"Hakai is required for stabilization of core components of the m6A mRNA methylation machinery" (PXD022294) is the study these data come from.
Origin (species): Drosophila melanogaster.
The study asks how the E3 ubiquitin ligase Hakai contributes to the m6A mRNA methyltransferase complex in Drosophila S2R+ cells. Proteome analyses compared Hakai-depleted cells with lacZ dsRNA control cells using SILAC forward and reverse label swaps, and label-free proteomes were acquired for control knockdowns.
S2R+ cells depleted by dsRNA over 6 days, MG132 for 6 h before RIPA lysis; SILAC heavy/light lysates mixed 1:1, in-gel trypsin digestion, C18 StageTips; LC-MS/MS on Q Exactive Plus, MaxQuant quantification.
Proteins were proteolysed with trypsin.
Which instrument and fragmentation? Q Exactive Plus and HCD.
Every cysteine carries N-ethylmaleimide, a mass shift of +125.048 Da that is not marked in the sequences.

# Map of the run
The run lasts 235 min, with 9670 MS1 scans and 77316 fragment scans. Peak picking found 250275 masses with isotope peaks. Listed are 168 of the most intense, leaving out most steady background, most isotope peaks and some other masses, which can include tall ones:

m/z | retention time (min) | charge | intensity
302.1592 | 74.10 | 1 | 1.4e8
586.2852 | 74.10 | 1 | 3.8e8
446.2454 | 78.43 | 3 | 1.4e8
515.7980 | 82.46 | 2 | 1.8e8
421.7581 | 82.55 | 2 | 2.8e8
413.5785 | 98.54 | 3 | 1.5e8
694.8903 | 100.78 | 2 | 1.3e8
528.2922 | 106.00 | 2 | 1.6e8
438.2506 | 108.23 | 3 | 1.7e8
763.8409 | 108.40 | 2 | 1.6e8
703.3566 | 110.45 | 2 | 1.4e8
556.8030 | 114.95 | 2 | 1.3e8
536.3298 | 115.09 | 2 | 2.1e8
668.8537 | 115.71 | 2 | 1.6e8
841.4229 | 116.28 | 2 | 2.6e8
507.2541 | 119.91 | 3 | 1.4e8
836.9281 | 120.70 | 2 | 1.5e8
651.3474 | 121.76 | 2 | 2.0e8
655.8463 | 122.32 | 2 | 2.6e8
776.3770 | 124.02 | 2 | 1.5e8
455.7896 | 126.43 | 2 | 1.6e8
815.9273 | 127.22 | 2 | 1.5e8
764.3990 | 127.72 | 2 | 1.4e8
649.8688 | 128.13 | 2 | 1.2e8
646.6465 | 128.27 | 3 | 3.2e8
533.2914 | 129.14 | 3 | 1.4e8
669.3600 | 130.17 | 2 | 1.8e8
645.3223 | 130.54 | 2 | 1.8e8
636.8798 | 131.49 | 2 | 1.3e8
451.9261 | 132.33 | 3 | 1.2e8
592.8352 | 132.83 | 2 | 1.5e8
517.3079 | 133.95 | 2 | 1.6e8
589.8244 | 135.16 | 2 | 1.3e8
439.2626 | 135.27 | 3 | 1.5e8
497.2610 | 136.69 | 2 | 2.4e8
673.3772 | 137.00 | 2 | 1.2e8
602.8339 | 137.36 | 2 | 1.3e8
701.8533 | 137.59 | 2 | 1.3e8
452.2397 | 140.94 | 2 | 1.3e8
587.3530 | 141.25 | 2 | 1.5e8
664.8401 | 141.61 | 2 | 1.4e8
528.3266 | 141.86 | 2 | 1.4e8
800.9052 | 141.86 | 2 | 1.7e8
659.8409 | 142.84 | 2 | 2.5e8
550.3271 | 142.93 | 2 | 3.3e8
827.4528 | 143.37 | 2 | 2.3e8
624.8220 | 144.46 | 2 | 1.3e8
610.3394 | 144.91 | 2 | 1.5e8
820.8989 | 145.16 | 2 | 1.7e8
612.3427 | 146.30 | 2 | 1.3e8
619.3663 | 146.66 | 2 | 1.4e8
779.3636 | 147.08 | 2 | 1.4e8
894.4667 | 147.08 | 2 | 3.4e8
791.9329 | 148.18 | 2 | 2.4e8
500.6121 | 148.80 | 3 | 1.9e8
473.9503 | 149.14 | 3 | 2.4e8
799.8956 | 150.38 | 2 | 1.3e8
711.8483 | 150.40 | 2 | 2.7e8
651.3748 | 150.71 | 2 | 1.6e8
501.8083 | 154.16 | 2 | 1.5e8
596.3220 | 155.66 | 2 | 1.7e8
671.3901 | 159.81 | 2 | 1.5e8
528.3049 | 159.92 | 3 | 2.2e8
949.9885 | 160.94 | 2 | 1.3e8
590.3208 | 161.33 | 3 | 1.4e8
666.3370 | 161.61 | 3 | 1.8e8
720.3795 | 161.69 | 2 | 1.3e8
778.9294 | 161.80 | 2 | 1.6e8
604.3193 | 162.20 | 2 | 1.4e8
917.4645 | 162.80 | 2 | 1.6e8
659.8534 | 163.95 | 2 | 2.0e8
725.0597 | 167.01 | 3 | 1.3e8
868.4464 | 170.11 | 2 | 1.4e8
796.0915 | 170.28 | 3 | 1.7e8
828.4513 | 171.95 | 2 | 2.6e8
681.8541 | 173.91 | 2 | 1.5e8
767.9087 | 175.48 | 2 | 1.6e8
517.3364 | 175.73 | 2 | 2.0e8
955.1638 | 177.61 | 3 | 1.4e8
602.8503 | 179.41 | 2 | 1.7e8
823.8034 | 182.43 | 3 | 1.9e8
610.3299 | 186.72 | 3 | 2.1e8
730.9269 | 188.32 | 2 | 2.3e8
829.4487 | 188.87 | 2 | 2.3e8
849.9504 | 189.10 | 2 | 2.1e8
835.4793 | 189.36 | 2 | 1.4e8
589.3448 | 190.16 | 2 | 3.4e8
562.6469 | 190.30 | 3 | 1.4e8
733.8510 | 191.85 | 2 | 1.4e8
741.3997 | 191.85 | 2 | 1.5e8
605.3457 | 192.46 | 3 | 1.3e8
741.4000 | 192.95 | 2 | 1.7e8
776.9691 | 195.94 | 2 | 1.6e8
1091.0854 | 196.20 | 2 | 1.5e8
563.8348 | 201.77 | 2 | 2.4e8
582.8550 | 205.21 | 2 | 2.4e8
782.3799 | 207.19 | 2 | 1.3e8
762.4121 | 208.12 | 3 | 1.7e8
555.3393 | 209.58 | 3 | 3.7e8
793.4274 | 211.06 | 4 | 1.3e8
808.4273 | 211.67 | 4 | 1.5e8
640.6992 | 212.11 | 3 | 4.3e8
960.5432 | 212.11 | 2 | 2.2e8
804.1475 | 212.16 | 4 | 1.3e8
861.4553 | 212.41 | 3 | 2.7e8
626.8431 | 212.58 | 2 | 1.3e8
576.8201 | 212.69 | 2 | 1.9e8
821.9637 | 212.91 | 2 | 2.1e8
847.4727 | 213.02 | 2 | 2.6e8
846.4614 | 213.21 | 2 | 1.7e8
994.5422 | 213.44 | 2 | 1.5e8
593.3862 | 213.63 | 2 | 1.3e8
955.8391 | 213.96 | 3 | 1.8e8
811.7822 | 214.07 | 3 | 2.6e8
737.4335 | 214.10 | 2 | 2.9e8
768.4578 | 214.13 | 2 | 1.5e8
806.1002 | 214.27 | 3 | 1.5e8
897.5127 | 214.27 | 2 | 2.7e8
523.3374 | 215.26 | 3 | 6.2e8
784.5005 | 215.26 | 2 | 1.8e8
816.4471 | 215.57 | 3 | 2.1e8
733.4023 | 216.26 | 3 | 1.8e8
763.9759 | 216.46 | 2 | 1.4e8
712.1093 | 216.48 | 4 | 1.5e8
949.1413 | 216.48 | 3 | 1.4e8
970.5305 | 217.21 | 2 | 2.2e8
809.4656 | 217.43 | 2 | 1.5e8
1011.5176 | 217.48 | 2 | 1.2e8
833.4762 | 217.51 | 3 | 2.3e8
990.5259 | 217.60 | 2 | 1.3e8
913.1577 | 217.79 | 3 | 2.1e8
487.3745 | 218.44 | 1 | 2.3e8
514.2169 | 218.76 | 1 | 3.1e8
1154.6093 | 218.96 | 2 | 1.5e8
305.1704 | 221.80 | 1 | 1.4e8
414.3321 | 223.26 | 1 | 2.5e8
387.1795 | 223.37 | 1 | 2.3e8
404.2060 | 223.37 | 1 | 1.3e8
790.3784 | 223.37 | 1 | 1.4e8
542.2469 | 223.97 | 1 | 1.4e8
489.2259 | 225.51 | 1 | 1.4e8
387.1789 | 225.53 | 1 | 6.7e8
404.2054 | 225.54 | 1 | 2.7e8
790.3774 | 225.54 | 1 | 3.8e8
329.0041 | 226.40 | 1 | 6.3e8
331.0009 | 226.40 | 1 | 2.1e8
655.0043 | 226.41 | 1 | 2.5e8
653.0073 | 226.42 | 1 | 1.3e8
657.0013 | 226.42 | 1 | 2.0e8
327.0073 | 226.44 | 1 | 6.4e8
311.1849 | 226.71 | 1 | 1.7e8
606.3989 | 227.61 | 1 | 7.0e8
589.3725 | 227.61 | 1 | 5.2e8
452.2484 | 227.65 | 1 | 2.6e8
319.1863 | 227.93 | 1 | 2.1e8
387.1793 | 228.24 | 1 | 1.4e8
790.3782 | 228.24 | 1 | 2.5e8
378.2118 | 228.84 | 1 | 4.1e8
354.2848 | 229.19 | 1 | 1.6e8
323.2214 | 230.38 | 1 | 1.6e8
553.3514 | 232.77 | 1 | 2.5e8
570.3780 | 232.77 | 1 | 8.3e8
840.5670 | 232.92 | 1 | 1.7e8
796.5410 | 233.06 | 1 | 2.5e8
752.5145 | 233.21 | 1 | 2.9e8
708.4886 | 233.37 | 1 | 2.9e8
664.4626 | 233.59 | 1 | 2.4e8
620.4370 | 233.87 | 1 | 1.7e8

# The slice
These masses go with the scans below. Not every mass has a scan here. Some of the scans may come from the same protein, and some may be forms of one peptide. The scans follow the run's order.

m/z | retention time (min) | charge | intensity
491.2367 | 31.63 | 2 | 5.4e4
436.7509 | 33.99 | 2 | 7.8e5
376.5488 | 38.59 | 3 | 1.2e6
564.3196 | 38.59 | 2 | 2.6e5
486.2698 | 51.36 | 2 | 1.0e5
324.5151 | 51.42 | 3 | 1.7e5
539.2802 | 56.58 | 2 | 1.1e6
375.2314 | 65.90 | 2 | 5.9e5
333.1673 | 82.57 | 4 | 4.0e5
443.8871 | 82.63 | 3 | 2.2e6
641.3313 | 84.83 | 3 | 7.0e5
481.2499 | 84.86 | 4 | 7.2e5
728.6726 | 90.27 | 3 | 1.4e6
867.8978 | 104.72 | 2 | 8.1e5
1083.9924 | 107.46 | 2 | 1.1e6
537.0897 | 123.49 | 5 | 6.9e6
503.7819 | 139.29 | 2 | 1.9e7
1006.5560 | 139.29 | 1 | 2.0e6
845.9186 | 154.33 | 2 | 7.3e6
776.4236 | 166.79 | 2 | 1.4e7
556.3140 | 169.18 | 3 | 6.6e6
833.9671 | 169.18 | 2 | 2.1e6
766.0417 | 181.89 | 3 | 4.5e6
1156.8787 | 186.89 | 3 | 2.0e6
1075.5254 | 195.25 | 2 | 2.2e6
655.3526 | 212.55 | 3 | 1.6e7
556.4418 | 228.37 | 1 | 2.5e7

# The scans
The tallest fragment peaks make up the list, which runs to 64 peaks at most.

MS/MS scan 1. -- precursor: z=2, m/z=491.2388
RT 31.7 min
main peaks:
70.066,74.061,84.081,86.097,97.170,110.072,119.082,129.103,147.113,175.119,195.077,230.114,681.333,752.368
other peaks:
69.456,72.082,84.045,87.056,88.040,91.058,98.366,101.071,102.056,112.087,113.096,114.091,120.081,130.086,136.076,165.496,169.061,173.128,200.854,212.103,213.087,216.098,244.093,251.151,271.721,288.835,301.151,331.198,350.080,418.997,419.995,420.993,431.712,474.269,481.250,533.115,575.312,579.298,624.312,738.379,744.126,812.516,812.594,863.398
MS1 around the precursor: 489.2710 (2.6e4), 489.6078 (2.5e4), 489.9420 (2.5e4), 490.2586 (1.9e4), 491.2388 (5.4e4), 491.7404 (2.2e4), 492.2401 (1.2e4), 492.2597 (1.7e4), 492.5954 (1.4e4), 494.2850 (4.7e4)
Assignment: TQAGFNTSR
How sure: very likely, 95%
Protein: Protein mahjong (mahj, Q9W2F2)
Peak labels: 175.119 y1+, 624.312 y5+, 681.333 y6+, 752.368 y7+, 230.114 b2+, 301.151 b3+, 863.398 y8-NH3+, 431.712 y8-H2O++, 212.103 b2-H2O+, 213.087 b2-NH3+, 74.061 a1+, 84.045 Imm-Q-NH3, 87.056 Imm-N, 101.071 Imm-Q, 112.087 Imm-R-NH3, 120.081 Imm-F

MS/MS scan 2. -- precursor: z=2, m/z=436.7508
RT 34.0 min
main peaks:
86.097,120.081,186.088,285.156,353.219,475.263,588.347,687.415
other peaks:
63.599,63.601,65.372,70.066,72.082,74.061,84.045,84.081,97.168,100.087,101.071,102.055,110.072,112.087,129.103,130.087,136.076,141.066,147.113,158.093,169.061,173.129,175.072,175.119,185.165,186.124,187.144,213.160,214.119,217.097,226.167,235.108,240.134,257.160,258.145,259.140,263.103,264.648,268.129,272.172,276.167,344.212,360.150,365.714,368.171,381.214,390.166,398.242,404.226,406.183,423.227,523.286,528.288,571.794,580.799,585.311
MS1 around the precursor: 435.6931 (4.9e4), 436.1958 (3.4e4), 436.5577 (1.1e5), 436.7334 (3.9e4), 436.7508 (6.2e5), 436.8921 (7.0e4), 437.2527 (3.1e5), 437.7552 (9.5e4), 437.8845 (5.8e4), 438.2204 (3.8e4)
Assignment: ANVIAQTR
How sure: near certain, 99%
Protein: Protein mahjong (mahj, Q9W2F2)
Peak labels: 175.119 y1+, 276.167 y2+, 404.226 y3+, 475.263 y4+, 588.347 y5+, 687.415 y6+, 344.212 y6++, 186.088 b2+, 285.156 b3+, 398.242 b4+, 259.140 y2-NH3+, 169.061 b2-NH3+, 268.129 b3-NH3+, 381.214 b4-NH3+, 158.093 a2+, 257.160 a3+, 185.165 VI-CO internal, 186.124 NV-CO internal, 213.160 VI internal, 214.119 NV internal, 72.082 Imm-V, 74.061 Imm-T, 84.045 Imm-Q-NH3, 86.097 Imm-L/I, 101.071 Imm-Q, 112.087 Imm-R-NH3

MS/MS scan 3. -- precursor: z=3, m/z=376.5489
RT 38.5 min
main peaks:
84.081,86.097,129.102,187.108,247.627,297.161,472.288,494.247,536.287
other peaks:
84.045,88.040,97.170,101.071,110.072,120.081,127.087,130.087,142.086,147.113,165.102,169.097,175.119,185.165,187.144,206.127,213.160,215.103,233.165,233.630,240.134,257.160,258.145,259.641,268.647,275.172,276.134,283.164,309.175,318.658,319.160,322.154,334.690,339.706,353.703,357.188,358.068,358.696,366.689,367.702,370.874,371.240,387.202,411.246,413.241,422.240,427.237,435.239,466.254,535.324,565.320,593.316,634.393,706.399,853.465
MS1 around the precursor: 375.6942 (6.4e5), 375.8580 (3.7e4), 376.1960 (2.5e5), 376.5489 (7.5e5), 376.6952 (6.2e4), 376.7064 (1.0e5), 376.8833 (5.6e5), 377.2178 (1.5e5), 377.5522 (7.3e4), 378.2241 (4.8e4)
Assignment: RAEHVIFQK
How sure: near certain, 99%
Protein: Protein mahjong (mahj, Q9W2F2)
Peak labels: 147.113 y1+, 275.172 y2+, 422.240 y3+, 535.324 y4+, 634.393 y5+, 357.188 b3+, 494.247 b4+, 247.627 b4++, 593.316 b5+, 297.161 b5++, 706.399 b6+, 353.703 b6++, 853.465 b7+, 427.237 b7++, 129.102 y1-H2O+, 130.087 y1-NH3+, 257.160 y2-H2O+, 258.145 y2-NH3+, 466.254 a4+, 565.320 a5+, 370.874 precursor-NH3+++, 84.045 Imm-E-H2O, 84.081 Imm-K-NH3, 86.097 Imm-L/I, 101.071 Imm-Q, 110.072 Imm-H, 120.081 Imm-F

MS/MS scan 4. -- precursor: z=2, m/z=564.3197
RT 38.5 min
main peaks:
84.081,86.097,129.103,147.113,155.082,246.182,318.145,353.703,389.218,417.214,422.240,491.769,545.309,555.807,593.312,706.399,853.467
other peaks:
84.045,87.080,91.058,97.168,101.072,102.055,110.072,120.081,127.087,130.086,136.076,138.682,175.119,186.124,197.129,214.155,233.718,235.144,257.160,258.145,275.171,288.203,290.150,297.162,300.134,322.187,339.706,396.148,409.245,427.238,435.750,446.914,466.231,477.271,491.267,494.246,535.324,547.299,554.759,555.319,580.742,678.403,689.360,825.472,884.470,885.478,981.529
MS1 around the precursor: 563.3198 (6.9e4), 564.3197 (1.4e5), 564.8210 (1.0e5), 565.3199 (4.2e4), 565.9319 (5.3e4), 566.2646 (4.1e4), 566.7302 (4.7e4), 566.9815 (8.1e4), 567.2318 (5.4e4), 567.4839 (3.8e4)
Same neutral mass as scan 3, in a different charge state and at about the same time. Shared peaks include scan 3's b6+, b6++, b7+, b7++, y1+, y2+, y3+ and y4+.
Assignment: RAEHVIFQK
How sure: near certain, 99%
Protein: Protein mahjong (mahj, Q9W2F2)
Peak labels: 147.113 y1+, 275.171 y2+, 422.240 y3+, 535.324 y4+, 494.246 b4+, 593.312 b5+, 297.162 b5++, 706.399 b6+, 353.703 b6++, 853.467 b7+, 427.238 b7++, 981.529 b8+, 491.267 b8++, 129.103 y1-H2O+, 130.086 y1-NH3+, 257.160 y2-H2O+, 258.145 y2-NH3+, 678.403 a6+, 825.472 a7+, 555.319 precursor-H2O++, 555.807 precursor-NH3++, 389.218 IFQ internal, 84.045 Imm-E-H2O, 84.081 Imm-K-NH3, 86.097 Imm-L/I, 101.072 Imm-Q, 102.055 Imm-E, 110.072 Imm-H, 120.081 Imm-F

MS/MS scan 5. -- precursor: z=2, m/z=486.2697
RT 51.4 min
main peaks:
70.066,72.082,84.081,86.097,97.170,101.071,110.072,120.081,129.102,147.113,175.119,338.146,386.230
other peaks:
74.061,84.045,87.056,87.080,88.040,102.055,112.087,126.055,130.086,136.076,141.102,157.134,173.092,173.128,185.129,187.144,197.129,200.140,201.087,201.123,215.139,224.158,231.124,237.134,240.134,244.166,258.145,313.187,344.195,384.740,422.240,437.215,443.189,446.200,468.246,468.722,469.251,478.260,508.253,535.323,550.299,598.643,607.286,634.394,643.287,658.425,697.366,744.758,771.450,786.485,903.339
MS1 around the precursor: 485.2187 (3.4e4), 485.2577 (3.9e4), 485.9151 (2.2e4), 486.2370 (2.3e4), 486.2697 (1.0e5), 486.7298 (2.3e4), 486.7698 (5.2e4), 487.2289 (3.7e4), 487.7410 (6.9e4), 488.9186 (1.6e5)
Relative to scan 4, this peptide measures about 156.10 Da lighter. Shared peaks include that scan's y1+, y3+ and y4+. Moved by the same mass: scan 4's b4+ to 338.146 (b3+ here), b5+ to 437.215 (b4+ here), b6+ to 550.299 (b5+ here), b7+ to 697.366 (b6+ here).
Assignment: AEHVIFQK
How sure: near certain, 99%
Protein: Protein mahjong (mahj, Q9W2F2)
Peak labels: 147.113 y1+, 422.240 y3+, 535.323 y4+, 634.394 y5+, 771.450 y6+, 386.230 y6++, 201.087 b2+, 338.146 b3+, 437.215 b4+, 550.299 b5+, 697.366 b6+, 129.102 y1-H2O+, 130.086 y1-NH3+, 258.145 y2-NH3+, 173.092 a2+, 237.134 HV internal, 72.082 Imm-V, 84.045 Imm-E-H2O, 84.081 Imm-K-NH3, 86.097 Imm-L/I, 101.071 Imm-Q, 102.055 Imm-E, 110.072 Imm-H, 120.081 Imm-F

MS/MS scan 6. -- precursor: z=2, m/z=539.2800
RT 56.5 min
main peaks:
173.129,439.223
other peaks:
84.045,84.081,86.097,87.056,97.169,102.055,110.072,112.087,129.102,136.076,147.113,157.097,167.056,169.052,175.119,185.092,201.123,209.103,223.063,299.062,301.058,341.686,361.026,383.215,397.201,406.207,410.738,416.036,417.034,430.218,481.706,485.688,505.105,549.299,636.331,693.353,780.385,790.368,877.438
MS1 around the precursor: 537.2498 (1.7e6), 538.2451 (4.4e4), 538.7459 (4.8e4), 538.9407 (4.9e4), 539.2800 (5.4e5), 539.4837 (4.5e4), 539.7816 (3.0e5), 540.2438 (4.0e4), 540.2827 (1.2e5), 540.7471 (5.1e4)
Assignment: SLPSGSSSLSR
How sure: near certain, 99%
Protein: Protein mahjong (mahj, Q9W2F2)
Peak labels: 175.119 y1+, 549.299 y5+, 636.331 y6+, 693.353 y7+, 780.385 y8+, 877.438 y9+, 439.223 y9++, 201.123 b2+, 430.218 y9-H2O++, 173.129 a2+, 157.097 PS-CO internal, 185.092 PS internal, 86.097 Imm-L/I, 112.087 Imm-R-NH3

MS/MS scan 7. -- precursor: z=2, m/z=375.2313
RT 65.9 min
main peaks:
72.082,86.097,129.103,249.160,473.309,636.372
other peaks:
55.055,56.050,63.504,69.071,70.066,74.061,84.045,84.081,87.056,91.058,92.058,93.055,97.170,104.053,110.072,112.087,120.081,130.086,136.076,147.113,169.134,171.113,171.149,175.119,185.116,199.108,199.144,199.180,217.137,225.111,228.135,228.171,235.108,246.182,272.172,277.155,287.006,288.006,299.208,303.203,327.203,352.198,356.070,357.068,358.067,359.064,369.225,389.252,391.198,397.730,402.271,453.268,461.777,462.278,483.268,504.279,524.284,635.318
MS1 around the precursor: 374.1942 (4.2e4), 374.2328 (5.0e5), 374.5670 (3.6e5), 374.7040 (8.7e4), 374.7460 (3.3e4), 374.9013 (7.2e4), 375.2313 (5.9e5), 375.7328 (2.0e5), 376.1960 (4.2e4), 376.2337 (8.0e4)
Assignment: IYAVGVK
How sure: near certain, 99%
Protein: Protein mahjong (mahj, Q9W2F2)
Peak labels: 147.113 y1+, 246.182 y2+, 303.203 y3+, 402.271 y4+, 473.309 y5+, 636.372 y6+, 277.155 b2+, 504.279 b5+, 129.103 y1-H2O+, 130.086 y1-NH3+, 228.171 y2-H2O+, 249.160 a2+, 171.113 AV internal, 228.135 AVG internal, 235.108 YA internal, 327.203 AVGV internal, 391.198 YAVG internal, 72.082 Imm-V, 84.081 Imm-K-NH3, 86.097 Imm-L/I, 136.076 Imm-Y

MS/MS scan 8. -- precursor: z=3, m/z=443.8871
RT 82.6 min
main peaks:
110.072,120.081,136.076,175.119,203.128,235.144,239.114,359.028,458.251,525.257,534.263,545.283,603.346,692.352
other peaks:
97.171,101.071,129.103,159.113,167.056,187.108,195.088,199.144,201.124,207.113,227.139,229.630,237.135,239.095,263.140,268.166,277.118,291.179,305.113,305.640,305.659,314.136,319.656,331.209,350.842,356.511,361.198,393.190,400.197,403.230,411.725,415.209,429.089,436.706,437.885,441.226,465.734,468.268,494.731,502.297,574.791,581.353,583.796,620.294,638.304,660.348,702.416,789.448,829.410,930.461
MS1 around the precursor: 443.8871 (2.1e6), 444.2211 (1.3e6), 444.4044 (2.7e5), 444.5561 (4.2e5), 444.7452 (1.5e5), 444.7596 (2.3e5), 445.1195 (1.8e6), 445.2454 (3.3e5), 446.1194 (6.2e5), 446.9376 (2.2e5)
Assignment: YVHTHFSPWR
How sure: near certain, 99%
Protein: Protein mahjong (mahj, Q9W2F2)
Peak labels: 175.119 y1+, 361.198 y2+, 458.251 y3+, 229.630 y3++, 545.283 y4+, 692.352 y5+, 829.410 y6+, 415.209 y6++, 930.461 y7+, 465.734 y7++, 534.263 y8++, 356.511 y8+++, 583.796 y9++, 263.140 b2+, 400.197 b3+, 638.304 b5+, 319.656 b5++, 393.190 b6++, 436.706 b7++, 441.226 y3-NH3+, 525.257 y8-H2O++, 574.791 y9-H2O++, 620.294 b5-H2O+, 235.144 a2+, 437.885 precursor-H2O+++, 237.135 VH internal, 239.114 HT internal, 110.072 Imm-H, 120.081 Imm-F, 136.076 Imm-Y

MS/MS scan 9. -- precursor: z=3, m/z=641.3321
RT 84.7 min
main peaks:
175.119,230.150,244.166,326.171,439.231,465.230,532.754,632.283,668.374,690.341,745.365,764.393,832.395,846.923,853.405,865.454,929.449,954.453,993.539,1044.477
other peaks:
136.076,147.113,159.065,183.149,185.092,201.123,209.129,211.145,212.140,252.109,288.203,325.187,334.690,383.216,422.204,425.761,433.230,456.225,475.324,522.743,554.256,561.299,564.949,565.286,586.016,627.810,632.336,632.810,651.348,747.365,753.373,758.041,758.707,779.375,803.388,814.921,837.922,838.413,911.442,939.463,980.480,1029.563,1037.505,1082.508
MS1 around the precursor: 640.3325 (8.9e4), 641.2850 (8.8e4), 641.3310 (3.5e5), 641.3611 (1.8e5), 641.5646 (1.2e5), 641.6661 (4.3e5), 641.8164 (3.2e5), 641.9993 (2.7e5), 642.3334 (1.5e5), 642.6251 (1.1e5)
Assignment: TKPLNNPLDPSLSNM[Oxidation]HK
How sure: near certain, 99%
Protein: Protein mahjong (mahj, Q9W2F2)
Peak labels: 147.113 y1+, 632.283 y5+, 745.365 y6+, 832.395 y7+, 929.449 y8+, 465.230 y8++, 1044.477 y9+, 522.743 y9++, 627.810 y11++, 846.923 y15++, 564.949 y15+++, 230.150 b2+, 668.374 b6+, 334.690 b6++, 383.216 b7++, 993.539 b9+, 865.454 y8-CH4SO+, 911.442 y8-H2O+, 433.230 y8-CH4SO++, 456.225 y8-H2O++, 980.480 y9-CH4SO+, 814.921 y15-CH4SO++, 837.922 y15-H2O++, 838.413 y15-NH3++, 212.140 b2-H2O+, 651.348 b6-NH3+, 183.149 PL-CO internal, 185.092 PS internal, 201.123 SL internal, 211.145 PL internal, 325.187 PLN internal, 326.171 PLD internal, 439.231 PLNN internal, 565.286 y15+++ M+1

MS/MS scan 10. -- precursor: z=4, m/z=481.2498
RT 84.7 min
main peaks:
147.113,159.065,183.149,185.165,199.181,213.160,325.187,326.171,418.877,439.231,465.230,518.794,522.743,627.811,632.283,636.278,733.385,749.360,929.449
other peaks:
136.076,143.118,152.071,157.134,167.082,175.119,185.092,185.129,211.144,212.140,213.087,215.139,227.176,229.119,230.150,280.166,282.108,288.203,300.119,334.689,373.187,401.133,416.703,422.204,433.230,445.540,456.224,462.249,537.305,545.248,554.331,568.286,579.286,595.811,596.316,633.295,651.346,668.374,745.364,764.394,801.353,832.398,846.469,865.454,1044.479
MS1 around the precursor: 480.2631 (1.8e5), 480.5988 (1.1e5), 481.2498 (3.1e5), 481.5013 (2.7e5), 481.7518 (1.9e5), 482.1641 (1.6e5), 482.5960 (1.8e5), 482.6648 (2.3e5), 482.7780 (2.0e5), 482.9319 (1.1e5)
Same neutral mass as scan 9, at another charge and at about the same time. Shared peaks include that scan's y5+, y6+, y7+, y8+, y8++, y9+, y9++ and y11++.
Assignment: TKPLNNPLDPSLSNM[Oxidation]HK
How sure: near certain, 99%
Protein: Protein mahjong (mahj, Q9W2F2)
Peak labels: 147.113 y1+, 545.248 y4+, 632.283 y5+, 745.364 y6+, 373.187 y6++, 832.398 y7+, 416.703 y7++, 929.449 y8+, 465.230 y8++, 1044.479 y9+, 522.743 y9++, 579.286 y10++, 627.811 y11++, 418.877 y11+++, 230.150 b2+, 554.331 b5+, 668.374 b6+, 334.689 b6++, 568.286 y5-CH4SO+, 865.454 y8-CH4SO+, 433.230 y8-CH4SO++, 456.224 y8-H2O++, 595.811 y11-CH4SO++, 212.140 b2-H2O+, 537.305 b5-NH3+, 651.346 b6-NH3+, 167.082 PS-H2O internal, 183.149 PL-CO internal, 185.092 PS internal, 211.144 PL internal, 213.087 DP internal, 229.119 LD internal, 282.108 DPS-H2O internal, 300.119 DPS internal, 325.187 PLN internal, 326.171 PLD internal, 439.231 PLNN internal, 596.316 y11-CH4SO++ M+1

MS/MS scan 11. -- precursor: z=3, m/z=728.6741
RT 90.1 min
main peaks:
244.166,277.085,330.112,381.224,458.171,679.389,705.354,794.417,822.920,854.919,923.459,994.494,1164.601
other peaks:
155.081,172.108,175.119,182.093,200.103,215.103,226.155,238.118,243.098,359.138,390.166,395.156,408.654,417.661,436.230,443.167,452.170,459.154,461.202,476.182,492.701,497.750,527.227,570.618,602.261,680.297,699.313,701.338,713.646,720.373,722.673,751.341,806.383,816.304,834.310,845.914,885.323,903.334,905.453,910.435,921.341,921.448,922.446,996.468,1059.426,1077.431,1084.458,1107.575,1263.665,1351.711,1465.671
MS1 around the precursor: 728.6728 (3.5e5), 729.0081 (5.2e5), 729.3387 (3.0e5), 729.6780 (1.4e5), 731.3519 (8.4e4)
Assignment: QAM[Oxidation]EPGGM[Oxidation]SVGLAEDGQLHPK
How sure: near certain, 99%
Protein: Protein mahjong (mahj, Q9W2F2)
Peak labels: 244.166 y2+, 381.224 y3+, 679.389 y6+, 794.417 y7+, 923.459 y8+, 994.494 y9+, 497.750 y9++, 1107.575 y10+, 1164.601 y11+, 1263.665 y12+, 806.383 y16++, 854.919 y17++, 200.103 b2+, 476.182 b4+, 834.310 b8+, 921.341 b9+, 1077.431 b11+, 226.155 y2-H2O+, 905.453 y8-H2O+, 822.920 y17-CH4SO++, 845.914 y17-H2O++, 910.435 y18-H2O++, 182.093 b2-H2O+, 330.112 b3-NH3+, 458.171 b4-H2O+, 459.154 b4-NH3+, 816.304 b8-H2O+, 903.334 b9-H2O+, 1059.426 b11-H2O+, 172.108 a2+, 722.673 precursor-H2O+++, 155.081 PG internal, 277.085 M[Oxidation]E internal, 359.138 PGGM[Oxidation] internal, 436.230 GQLH internal

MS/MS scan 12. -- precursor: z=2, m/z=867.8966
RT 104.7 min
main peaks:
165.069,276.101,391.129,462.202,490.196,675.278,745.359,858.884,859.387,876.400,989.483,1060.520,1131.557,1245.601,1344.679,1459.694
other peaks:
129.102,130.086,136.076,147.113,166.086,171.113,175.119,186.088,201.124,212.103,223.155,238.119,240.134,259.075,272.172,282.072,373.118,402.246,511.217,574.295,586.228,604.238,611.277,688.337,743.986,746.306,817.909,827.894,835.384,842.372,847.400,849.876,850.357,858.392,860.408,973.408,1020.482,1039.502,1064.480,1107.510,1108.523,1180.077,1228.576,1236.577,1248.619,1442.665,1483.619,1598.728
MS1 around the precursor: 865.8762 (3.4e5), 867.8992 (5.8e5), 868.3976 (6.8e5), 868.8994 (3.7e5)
Assignment: M[Oxidation]QDVNAAIMGNGDLNR
How sure: near certain, 99%
Protein: Protein mahjong (mahj, Q9W2F2)
Peak labels: 175.119 y1+, 402.246 y3+, 574.295 y5+, 688.337 y6+, 745.359 y7+, 876.400 y8+, 989.483 y9+, 1060.520 y10+, 1131.557 y11+, 1245.601 y12+, 1344.679 y13+, 1459.694 y14+, 276.101 b2+, 391.129 b3+, 490.196 b4+, 604.238 b5+, 675.278 b6+, 858.392 y8-H2O+, 1228.576 y12-NH3+, 1442.665 y14-NH3+, 212.103 b2-CH4SO+, 259.075 b2-NH3+, 373.118 b3-H2O+, 586.228 b5-H2O+, 611.277 b6-CH4SO+, 842.372 b8-NH3+, 973.408 b9-NH3+, 462.202 a4+, 186.088 NA internal

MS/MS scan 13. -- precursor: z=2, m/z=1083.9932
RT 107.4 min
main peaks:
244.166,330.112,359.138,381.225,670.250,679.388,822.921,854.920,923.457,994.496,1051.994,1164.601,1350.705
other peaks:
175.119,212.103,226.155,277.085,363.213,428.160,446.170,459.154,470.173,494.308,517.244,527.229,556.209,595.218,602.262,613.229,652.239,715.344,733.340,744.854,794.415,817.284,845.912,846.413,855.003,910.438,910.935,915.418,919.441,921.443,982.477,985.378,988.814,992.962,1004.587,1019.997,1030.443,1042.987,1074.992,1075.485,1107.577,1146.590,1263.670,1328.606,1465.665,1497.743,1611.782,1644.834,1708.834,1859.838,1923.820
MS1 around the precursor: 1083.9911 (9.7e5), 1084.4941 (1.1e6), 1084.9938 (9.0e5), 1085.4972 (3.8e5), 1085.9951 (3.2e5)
Relative to scan 11, the neutral mass is about 17.03 Da lighter. Recurring here: scan 11's y6+, y7+, y8+, y9+, y10+, y11+, y12+ and y17++. Moved by the same mass: that scan's b4+ to 459.154, b8+ to 817.284.
Assignment: [Gln->pyro-Glu]-QAM[Oxidation]EPGGM[Oxidation]SVGLAEDGQLHPK
How sure: near certain, 99%
Protein: Protein mahjong (mahj, Q9W2F2)
Peak labels: 244.166 y2+, 381.225 y3+, 494.308 y4+, 679.388 y6+, 794.415 y7+, 923.457 y8+, 994.496 y9+, 1107.577 y10+, 1164.601 y11+, 1263.670 y12+, 1350.705 y13+, 1497.743 y14+, 1611.782 y16+, 1708.834 y17+, 854.920 y17++, 919.441 y18++, 992.962 y19++, 330.112 b3+, 459.154 b4+, 556.209 b5+, 613.229 b6+, 670.250 b7+, 817.284 b8+, 1923.820 b19+, 226.155 y2-H2O+, 363.213 y3-H2O+, 1146.590 y11-H2O+, 1644.834 y17-CH4SO+, 822.921 y17-CH4SO++, 845.912 y17-H2O++, 846.413 y17-NH3++, 910.438 y18-H2O++, 910.935 y18-NH3++, 595.218 b6-H2O+, 652.239 b7-H2O+, 985.378 b10-H2O+, 1051.994 precursor-CH4SO++, 1074.992 precursor-H2O++, 1075.485 precursor-NH3++, 212.103 PGG internal, 277.085 M[Oxidation]E internal, 359.138 PGGM[Oxidation] internal, 446.170 PGGM[Oxidation]S internal

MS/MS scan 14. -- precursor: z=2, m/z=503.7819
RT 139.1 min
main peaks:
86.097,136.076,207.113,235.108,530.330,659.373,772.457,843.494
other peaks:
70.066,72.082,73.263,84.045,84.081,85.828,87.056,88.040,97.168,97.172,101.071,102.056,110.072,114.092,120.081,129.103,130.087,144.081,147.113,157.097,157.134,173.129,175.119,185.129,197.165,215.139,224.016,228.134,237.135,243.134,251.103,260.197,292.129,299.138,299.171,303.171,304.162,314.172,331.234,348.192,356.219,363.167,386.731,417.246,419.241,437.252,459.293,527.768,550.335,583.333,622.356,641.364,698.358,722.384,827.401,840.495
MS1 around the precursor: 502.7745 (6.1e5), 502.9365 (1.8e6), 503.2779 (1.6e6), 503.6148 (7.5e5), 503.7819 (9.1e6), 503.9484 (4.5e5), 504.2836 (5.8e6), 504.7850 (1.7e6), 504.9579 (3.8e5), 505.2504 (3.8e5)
Assignment: YALELLER
How sure: near certain, 99%
Protein: Protein mahjong (mahj, Q9W2F2)
Peak labels: 175.119 y1+, 304.162 y2+, 417.246 y3+, 530.330 y4+, 659.373 y5+, 772.457 y6+, 386.731 y6++, 843.494 y7+, 235.108 b2+, 348.192 b3+, 641.364 y5-H2O+, 207.113 a2+, 157.134 AL-CO internal, 185.129 AL internal, 215.139 LE-CO internal, 243.134 LE internal, 314.172 ALE internal, 356.219 LEL internal, 84.045 Imm-E-H2O, 86.097 Imm-L/I, 102.056 Imm-E, 136.076 Imm-Y

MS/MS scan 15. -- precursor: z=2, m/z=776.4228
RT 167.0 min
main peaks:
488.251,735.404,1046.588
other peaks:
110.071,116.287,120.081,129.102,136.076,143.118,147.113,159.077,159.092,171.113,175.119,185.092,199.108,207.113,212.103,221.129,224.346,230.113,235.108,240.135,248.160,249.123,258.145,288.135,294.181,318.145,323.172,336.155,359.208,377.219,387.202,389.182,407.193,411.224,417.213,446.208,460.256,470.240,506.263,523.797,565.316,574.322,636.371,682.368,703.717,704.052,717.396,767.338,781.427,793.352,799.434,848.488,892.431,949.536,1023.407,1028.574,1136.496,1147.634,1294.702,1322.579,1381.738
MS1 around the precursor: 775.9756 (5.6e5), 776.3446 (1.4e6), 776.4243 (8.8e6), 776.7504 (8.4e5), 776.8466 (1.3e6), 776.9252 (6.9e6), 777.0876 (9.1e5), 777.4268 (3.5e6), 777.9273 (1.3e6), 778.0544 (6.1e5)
Assignment: VASFTPTIPNLYTK
How sure: near certain, 99%
Protein: Protein mahjong (mahj, Q9W2F2)
Peak labels: 147.113 y1+, 248.160 y2+, 411.224 y3+, 735.404 y6+, 848.488 y7+, 949.536 y8+, 1046.588 y9+, 523.797 y9++, 1147.634 y10+, 574.322 y10++, 1294.702 y11+, 1381.738 y12+, 171.113 b2+, 258.145 b3+, 506.263 b5+, 129.102 y1-H2O+, 717.396 y6-H2O+, 1028.574 y9-H2O+, 565.316 y10-H2O++, 682.368 y12-H2O++, 240.135 b3-H2O+, 387.202 b4-H2O+, 488.251 b5-H2O+, 799.434 b8-H2O+, 143.118 a2+, 159.077 AS internal, 199.108 TP internal, 207.113 SF-CO internal, 212.103 PN internal, 221.129 FT-CO internal, 235.108 SF internal, 249.123 FT internal, 318.145 SFT-H2O internal, 336.155 SFT internal, 407.193 ASFT internal, 636.371 PTIPNL internal, 120.081 Imm-F, 136.076 Imm-Y

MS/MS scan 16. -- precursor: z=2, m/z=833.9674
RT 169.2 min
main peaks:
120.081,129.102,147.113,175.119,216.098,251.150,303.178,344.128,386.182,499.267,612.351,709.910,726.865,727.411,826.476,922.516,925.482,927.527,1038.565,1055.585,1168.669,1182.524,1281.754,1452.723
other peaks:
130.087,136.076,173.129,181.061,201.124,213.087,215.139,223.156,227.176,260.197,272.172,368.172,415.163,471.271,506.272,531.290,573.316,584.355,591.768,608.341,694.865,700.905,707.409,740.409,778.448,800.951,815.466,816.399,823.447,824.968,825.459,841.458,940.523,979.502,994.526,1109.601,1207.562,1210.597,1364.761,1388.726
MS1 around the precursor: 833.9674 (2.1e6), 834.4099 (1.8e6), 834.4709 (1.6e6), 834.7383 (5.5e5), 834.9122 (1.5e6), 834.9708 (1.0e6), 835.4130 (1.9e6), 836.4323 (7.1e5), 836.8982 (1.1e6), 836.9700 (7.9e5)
Assignment: TFHLLQTVPVLDQR
How sure: near certain, 99%
Protein: Protein mahjong (mahj, Q9W2F2)
Peak labels: 175.119 y1+, 303.178 y2+, 531.290 y4+, 727.411 y6+, 826.476 y7+, 927.527 y8+, 1055.585 y9+, 1168.669 y10+, 1281.754 y11+, 709.910 y12++, 386.182 b3+, 499.267 b4+, 612.351 b5+, 740.409 b6+, 841.458 b7+, 940.523 b8+, 1364.761 b12+, 1038.565 y9-NH3+, 700.905 y12-H2O++, 368.172 b3-H2O+, 823.447 b7-H2O+, 922.516 b8-H2O+, 471.271 a4+, 584.355 a5+, 824.968 precursor-H2O++, 825.459 precursor-NH3++, 173.129 TV-CO internal, 201.124 TV internal, 223.156 HL-CO internal, 227.176 LL internal, 251.150 HL internal, 120.081 Imm-F
Further peaks fit a co-eluting peptide: SQPDMAIM[Oxidation]AVNTFVK [z=2] - 147.113 y1+, 216.098 b2+, 608.341 y5+, 707.409 y6+, 778.448 y7+, 925.482 y8+, 1109.601 y10+, 1452.723 y13+

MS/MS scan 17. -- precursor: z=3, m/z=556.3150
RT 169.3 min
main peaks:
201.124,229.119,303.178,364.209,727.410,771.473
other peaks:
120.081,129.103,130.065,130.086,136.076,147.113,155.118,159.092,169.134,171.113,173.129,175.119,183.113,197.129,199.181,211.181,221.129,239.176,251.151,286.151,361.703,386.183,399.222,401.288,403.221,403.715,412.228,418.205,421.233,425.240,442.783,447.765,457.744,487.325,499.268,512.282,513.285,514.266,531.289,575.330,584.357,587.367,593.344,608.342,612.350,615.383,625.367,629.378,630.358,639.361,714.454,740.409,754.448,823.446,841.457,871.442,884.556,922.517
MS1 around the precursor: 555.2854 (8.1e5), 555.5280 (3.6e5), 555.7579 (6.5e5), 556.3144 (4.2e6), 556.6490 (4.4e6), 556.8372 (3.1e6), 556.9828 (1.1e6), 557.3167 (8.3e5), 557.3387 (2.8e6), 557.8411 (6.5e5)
The same neutral mass as scan 16, in a different charge state and at about the same time. Recurring here: that scan's b4+, b5+, b6+, b7+, y1+, y2+, y4+ and y6+.
Assignment: TFHLLQTVPVLDQR
How sure: near certain, 99%
Protein: Protein mahjong (mahj, Q9W2F2)
Peak labels: 175.119 y1+, 303.178 y2+, 418.205 y3+, 531.289 y4+, 630.358 y5+, 727.410 y6+, 364.209 y6++, 386.183 b3+, 499.268 b4+, 612.350 b5+, 740.409 b6+, 841.457 b7+, 421.233 b7++, 625.367 b11++, 286.151 y2-NH3+, 514.266 y4-NH3+, 361.703 b6-H2O++, 823.446 b7-H2O+, 412.228 b7-H2O++, 922.517 b8-H2O+, 221.129 a2+, 584.357 a5+, 169.134 VP-CO internal, 173.129 TV-CO internal, 183.113 TV-H2O internal, 197.129 VP internal, 201.124 TV internal, 229.119 LD internal, 251.151 HL internal, 425.240 PVLD internal, 120.081 Imm-F

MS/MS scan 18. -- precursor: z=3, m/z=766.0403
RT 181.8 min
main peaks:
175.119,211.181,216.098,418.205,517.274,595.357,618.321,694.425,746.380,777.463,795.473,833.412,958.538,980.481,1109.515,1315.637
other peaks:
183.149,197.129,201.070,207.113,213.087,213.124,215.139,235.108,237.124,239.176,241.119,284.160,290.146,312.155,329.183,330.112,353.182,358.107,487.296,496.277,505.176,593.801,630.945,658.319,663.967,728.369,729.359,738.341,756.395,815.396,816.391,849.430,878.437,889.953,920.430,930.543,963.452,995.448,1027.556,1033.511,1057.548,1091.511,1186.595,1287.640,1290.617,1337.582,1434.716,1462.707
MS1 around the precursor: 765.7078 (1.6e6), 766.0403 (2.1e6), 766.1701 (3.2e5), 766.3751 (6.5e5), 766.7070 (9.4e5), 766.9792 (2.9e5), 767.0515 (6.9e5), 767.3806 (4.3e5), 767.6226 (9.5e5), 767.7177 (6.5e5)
Assignment: LRLPDVTYCEFSQTVQDR isolated at M+1
How sure: near certain, 99%
Protein: Protein mahjong (mahj, Q9W2F2)
Peak labels: 175.119 y1+, 290.146 y2+, 418.205 y3+, 517.274 y4+, 618.321 y5+, 746.380 y6+, 833.412 y7+, 980.481 y8+, 1109.515 y9+, 1337.582 y10+, 1091.511 y17++, 595.357 b5+, 694.425 b6+, 795.473 b7+, 958.538 b8+, 1186.595 b9+, 593.801 b9++, 1315.637 b10+, 658.319 b10++, 1462.707 b11+, 728.369 y6-H2O+, 729.359 y6-NH3+, 815.396 y7-H2O+, 816.391 y7-NH3+, 963.452 y8-NH3+, 777.463 b7-H2O+, 930.543 a8+, 1287.640 a10+, 1434.716 a11+, 207.113 FS-CO internal, 213.087 PD internal, 216.098 SQ internal, 235.108 FS internal, 312.155 PDV internal, 329.183 QTV internal, 330.112 CE-CO internal, 358.107 CE internal, 505.176 CEF internal

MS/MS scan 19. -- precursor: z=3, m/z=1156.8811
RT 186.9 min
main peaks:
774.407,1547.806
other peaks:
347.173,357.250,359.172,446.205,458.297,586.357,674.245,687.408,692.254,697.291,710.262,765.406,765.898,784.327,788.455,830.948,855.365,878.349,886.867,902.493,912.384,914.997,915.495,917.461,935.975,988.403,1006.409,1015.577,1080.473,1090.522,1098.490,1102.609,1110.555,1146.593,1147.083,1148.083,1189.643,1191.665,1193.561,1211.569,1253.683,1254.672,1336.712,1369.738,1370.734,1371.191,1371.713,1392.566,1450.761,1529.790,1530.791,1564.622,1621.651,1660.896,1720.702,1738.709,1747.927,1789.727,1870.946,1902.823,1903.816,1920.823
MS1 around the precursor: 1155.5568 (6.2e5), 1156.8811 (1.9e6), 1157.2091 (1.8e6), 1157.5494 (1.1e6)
Assignment: SFGEDSSPAGAGGSNAGDGVSIPNFSSLNTTQTPIK isolated at M+1
How sure: near certain, 99%
Protein: Protein mahjong (mahj, Q9W2F2)
Peak labels: 357.250 y3+, 458.297 y4+, 586.357 y5+, 687.408 y6+, 788.455 y7+, 902.493 y8+, 1015.577 y9+, 1102.609 y10+, 1189.643 y11+, 1336.712 y12+, 1450.761 y13+, 1547.806 y14+, 774.407 y14++, 1660.896 y15+, 830.948 y15++, 1747.927 y16+, 710.262 b7+, 878.349 b9+, 1006.409 b11+, 1392.566 b16+, 1564.622 b18+, 1621.651 b19+, 1720.702 b20+, 1920.823 b22+, 1529.790 y14-H2O+, 1530.791 y14-NH3+, 765.406 y14-H2O++, 765.898 y14-NH3++, 914.997 y17-H2O++, 692.254 b7-H2O+, 988.403 b11-H2O+, 1789.727 b21-H2O+, 1902.823 b22-H2O+, 359.172 PNF internal, 446.205 PNFS internal, 915.495 y17-H2O++ M+1, 1903.816 b22-H2O+ M+1

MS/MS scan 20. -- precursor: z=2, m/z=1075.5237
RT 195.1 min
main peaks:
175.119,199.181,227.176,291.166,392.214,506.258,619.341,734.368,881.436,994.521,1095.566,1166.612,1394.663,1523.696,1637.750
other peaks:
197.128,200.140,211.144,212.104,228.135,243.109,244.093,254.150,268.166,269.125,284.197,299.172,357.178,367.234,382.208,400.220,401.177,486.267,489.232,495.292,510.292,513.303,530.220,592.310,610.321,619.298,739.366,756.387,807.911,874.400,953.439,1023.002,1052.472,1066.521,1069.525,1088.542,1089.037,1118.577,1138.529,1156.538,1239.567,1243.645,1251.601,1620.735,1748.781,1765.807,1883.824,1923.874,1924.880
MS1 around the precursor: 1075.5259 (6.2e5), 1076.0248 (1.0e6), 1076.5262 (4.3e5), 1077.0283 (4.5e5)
Assignment: LLGTQNECATLFDINTGSK
How sure: near certain, 99%
Protein: Protein mahjong (mahj, Q9W2F2)
Peak labels: 291.166 y3+, 392.214 y4+, 506.258 y5+, 619.341 y6+, 734.368 y7+, 881.436 y8+, 994.521 y9+, 1095.566 y10+, 1166.612 y11+, 1394.663 y12+, 1523.696 y13+, 1637.750 y14+, 1765.807 y15+, 1923.874 y17+, 227.176 b2+, 284.197 b3+, 513.303 b5+, 756.387 b7+, 1156.538 b10+, 489.232 y5-NH3+, 1620.735 y14-NH3+, 1748.781 y15-NH3+, 874.400 y15-H2O++, 953.439 y17-H2O++, 367.234 b4-H2O+, 495.292 b5-H2O+, 610.321 b6-NH3+, 739.366 b7-NH3+, 1138.529 b10-H2O+, 1251.601 b11-H2O+, 199.181 a2+, 1066.521 precursor-H2O++, 200.140 IN-CO internal, 228.135 IN internal, 243.109 QN internal, 244.093 NE internal, 400.220 LGTQ internal, 401.177 GTQN internal, 1924.880 y17+ M+1

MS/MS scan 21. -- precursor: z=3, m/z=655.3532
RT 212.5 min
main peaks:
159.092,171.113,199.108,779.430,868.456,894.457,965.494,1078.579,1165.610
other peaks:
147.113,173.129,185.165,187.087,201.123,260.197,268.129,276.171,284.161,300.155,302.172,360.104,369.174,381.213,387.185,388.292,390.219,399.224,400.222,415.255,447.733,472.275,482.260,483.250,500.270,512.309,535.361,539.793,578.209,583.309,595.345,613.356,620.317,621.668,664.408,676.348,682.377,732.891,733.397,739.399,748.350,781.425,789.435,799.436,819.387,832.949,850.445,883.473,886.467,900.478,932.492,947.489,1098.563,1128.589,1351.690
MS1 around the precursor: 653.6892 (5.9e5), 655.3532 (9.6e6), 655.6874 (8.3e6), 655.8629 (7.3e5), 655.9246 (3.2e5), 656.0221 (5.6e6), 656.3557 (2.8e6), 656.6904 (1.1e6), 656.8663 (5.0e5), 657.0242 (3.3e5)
Assignment: TPTSILWSIADDEFKLK
How sure: near certain, 98%
Protein: Protein mahjong (mahj, Q9W2F2)
Peak labels: 147.113 y1+, 260.197 y2+, 388.292 y3+, 535.361 y4+, 664.408 y5+, 779.430 y6+, 390.219 y6++, 894.457 y7+, 447.733 y7++, 965.494 y8+, 483.250 y8++, 1078.579 y9+, 539.793 y9++, 1165.610 y10+, 583.309 y10++, 1351.690 y11+, 676.348 y11++, 732.891 y12++, 789.435 y13++, 832.949 y14++, 883.473 y15++, 621.668 y16+++, 199.108 b2+, 300.155 b3+, 387.185 b4+, 500.270 b5+, 613.356 b6+, 799.436 b7+, 886.467 b8+, 381.213 y6-H2O++, 947.489 y8-H2O+, 369.174 b4-H2O+, 482.260 b5-H2O+, 595.345 b6-H2O+, 781.425 b7-H2O+, 868.456 b8-H2O+, 171.113 a2+, 472.275 a5+, 173.129 SI-CO internal, 201.123 SI internal, 276.171 FK internal, 284.161 TSI-H2O internal, 302.172 TSI internal, 360.104 DDE internal, 399.224 PTSI internal, 415.255 TSIL internal, 512.309 PTSIL internal, 159.092 Imm-W, 733.397 y12++ M+1

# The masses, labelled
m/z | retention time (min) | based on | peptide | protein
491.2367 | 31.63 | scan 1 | TQAGFNTSR | mahj
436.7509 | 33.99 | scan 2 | ANVIAQTR | mahj
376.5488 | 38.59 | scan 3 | RAEHVIFQK | mahj
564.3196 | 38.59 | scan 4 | RAEHVIFQK | mahj
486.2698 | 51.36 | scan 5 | AEHVIFQK | mahj
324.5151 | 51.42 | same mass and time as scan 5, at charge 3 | AEHVIFQK | mahj
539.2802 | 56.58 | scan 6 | SLPSGSSSLSR | mahj
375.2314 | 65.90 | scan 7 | IYAVGVK | mahj
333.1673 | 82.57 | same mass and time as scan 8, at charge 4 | YVHTHFSPWR | mahj
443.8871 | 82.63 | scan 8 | YVHTHFSPWR | mahj
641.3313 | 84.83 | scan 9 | TKPLNNPLDPSLSNM[Oxidation]HK | mahj
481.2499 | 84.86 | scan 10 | TKPLNNPLDPSLSNM[Oxidation]HK | mahj
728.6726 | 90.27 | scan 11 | QAM[Oxidation]EPGGM[Oxidation]SVGLAEDGQLHPK | mahj
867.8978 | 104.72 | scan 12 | M[Oxidation]QDVNAAIMGNGDLNR | mahj
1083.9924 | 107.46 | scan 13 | [Gln->pyro-Glu]-QAM[Oxidation]EPGGM[Oxidation]SVGLAEDGQLHPK | mahj
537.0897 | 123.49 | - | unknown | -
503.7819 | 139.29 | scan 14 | YALELLER | mahj
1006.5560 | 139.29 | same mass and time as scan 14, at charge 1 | YALELLER | mahj
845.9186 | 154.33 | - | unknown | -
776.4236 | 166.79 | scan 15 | VASFTPTIPNLYTK | mahj
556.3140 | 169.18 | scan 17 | TFHLLQTVPVLDQR | mahj
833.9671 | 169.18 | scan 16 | TFHLLQTVPVLDQR | mahj
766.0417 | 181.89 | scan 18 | LRLPDVTYCEFSQTVQDR isolated at M+1 | mahj
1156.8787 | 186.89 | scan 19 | SFGEDSSPAGAGGSNAGDGVSIPNFSSLNTTQTPIK isolated at M+1 | mahj
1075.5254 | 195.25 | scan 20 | LLGTQNECATLFDINTGSK | mahj
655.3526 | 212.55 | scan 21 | TPTSILWSIADDEFKLK | mahj
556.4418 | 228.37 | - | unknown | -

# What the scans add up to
- Scans 1, 2, 3, 4, 5, 6, 7, 8, 9, 10, 11, 12, 13, 14, 15, 16, 17, 18, 19, 20 and 21: 17 peptides of Protein mahjong (mahj, Q9W2F2). These scans cover residues 863-879, 884-908, 961-971, 978-1029, 1045-1065, 1124-1132, 1137-1146, 1218-1285, 1344-1357 and 1440-1446 of its 1544 residues.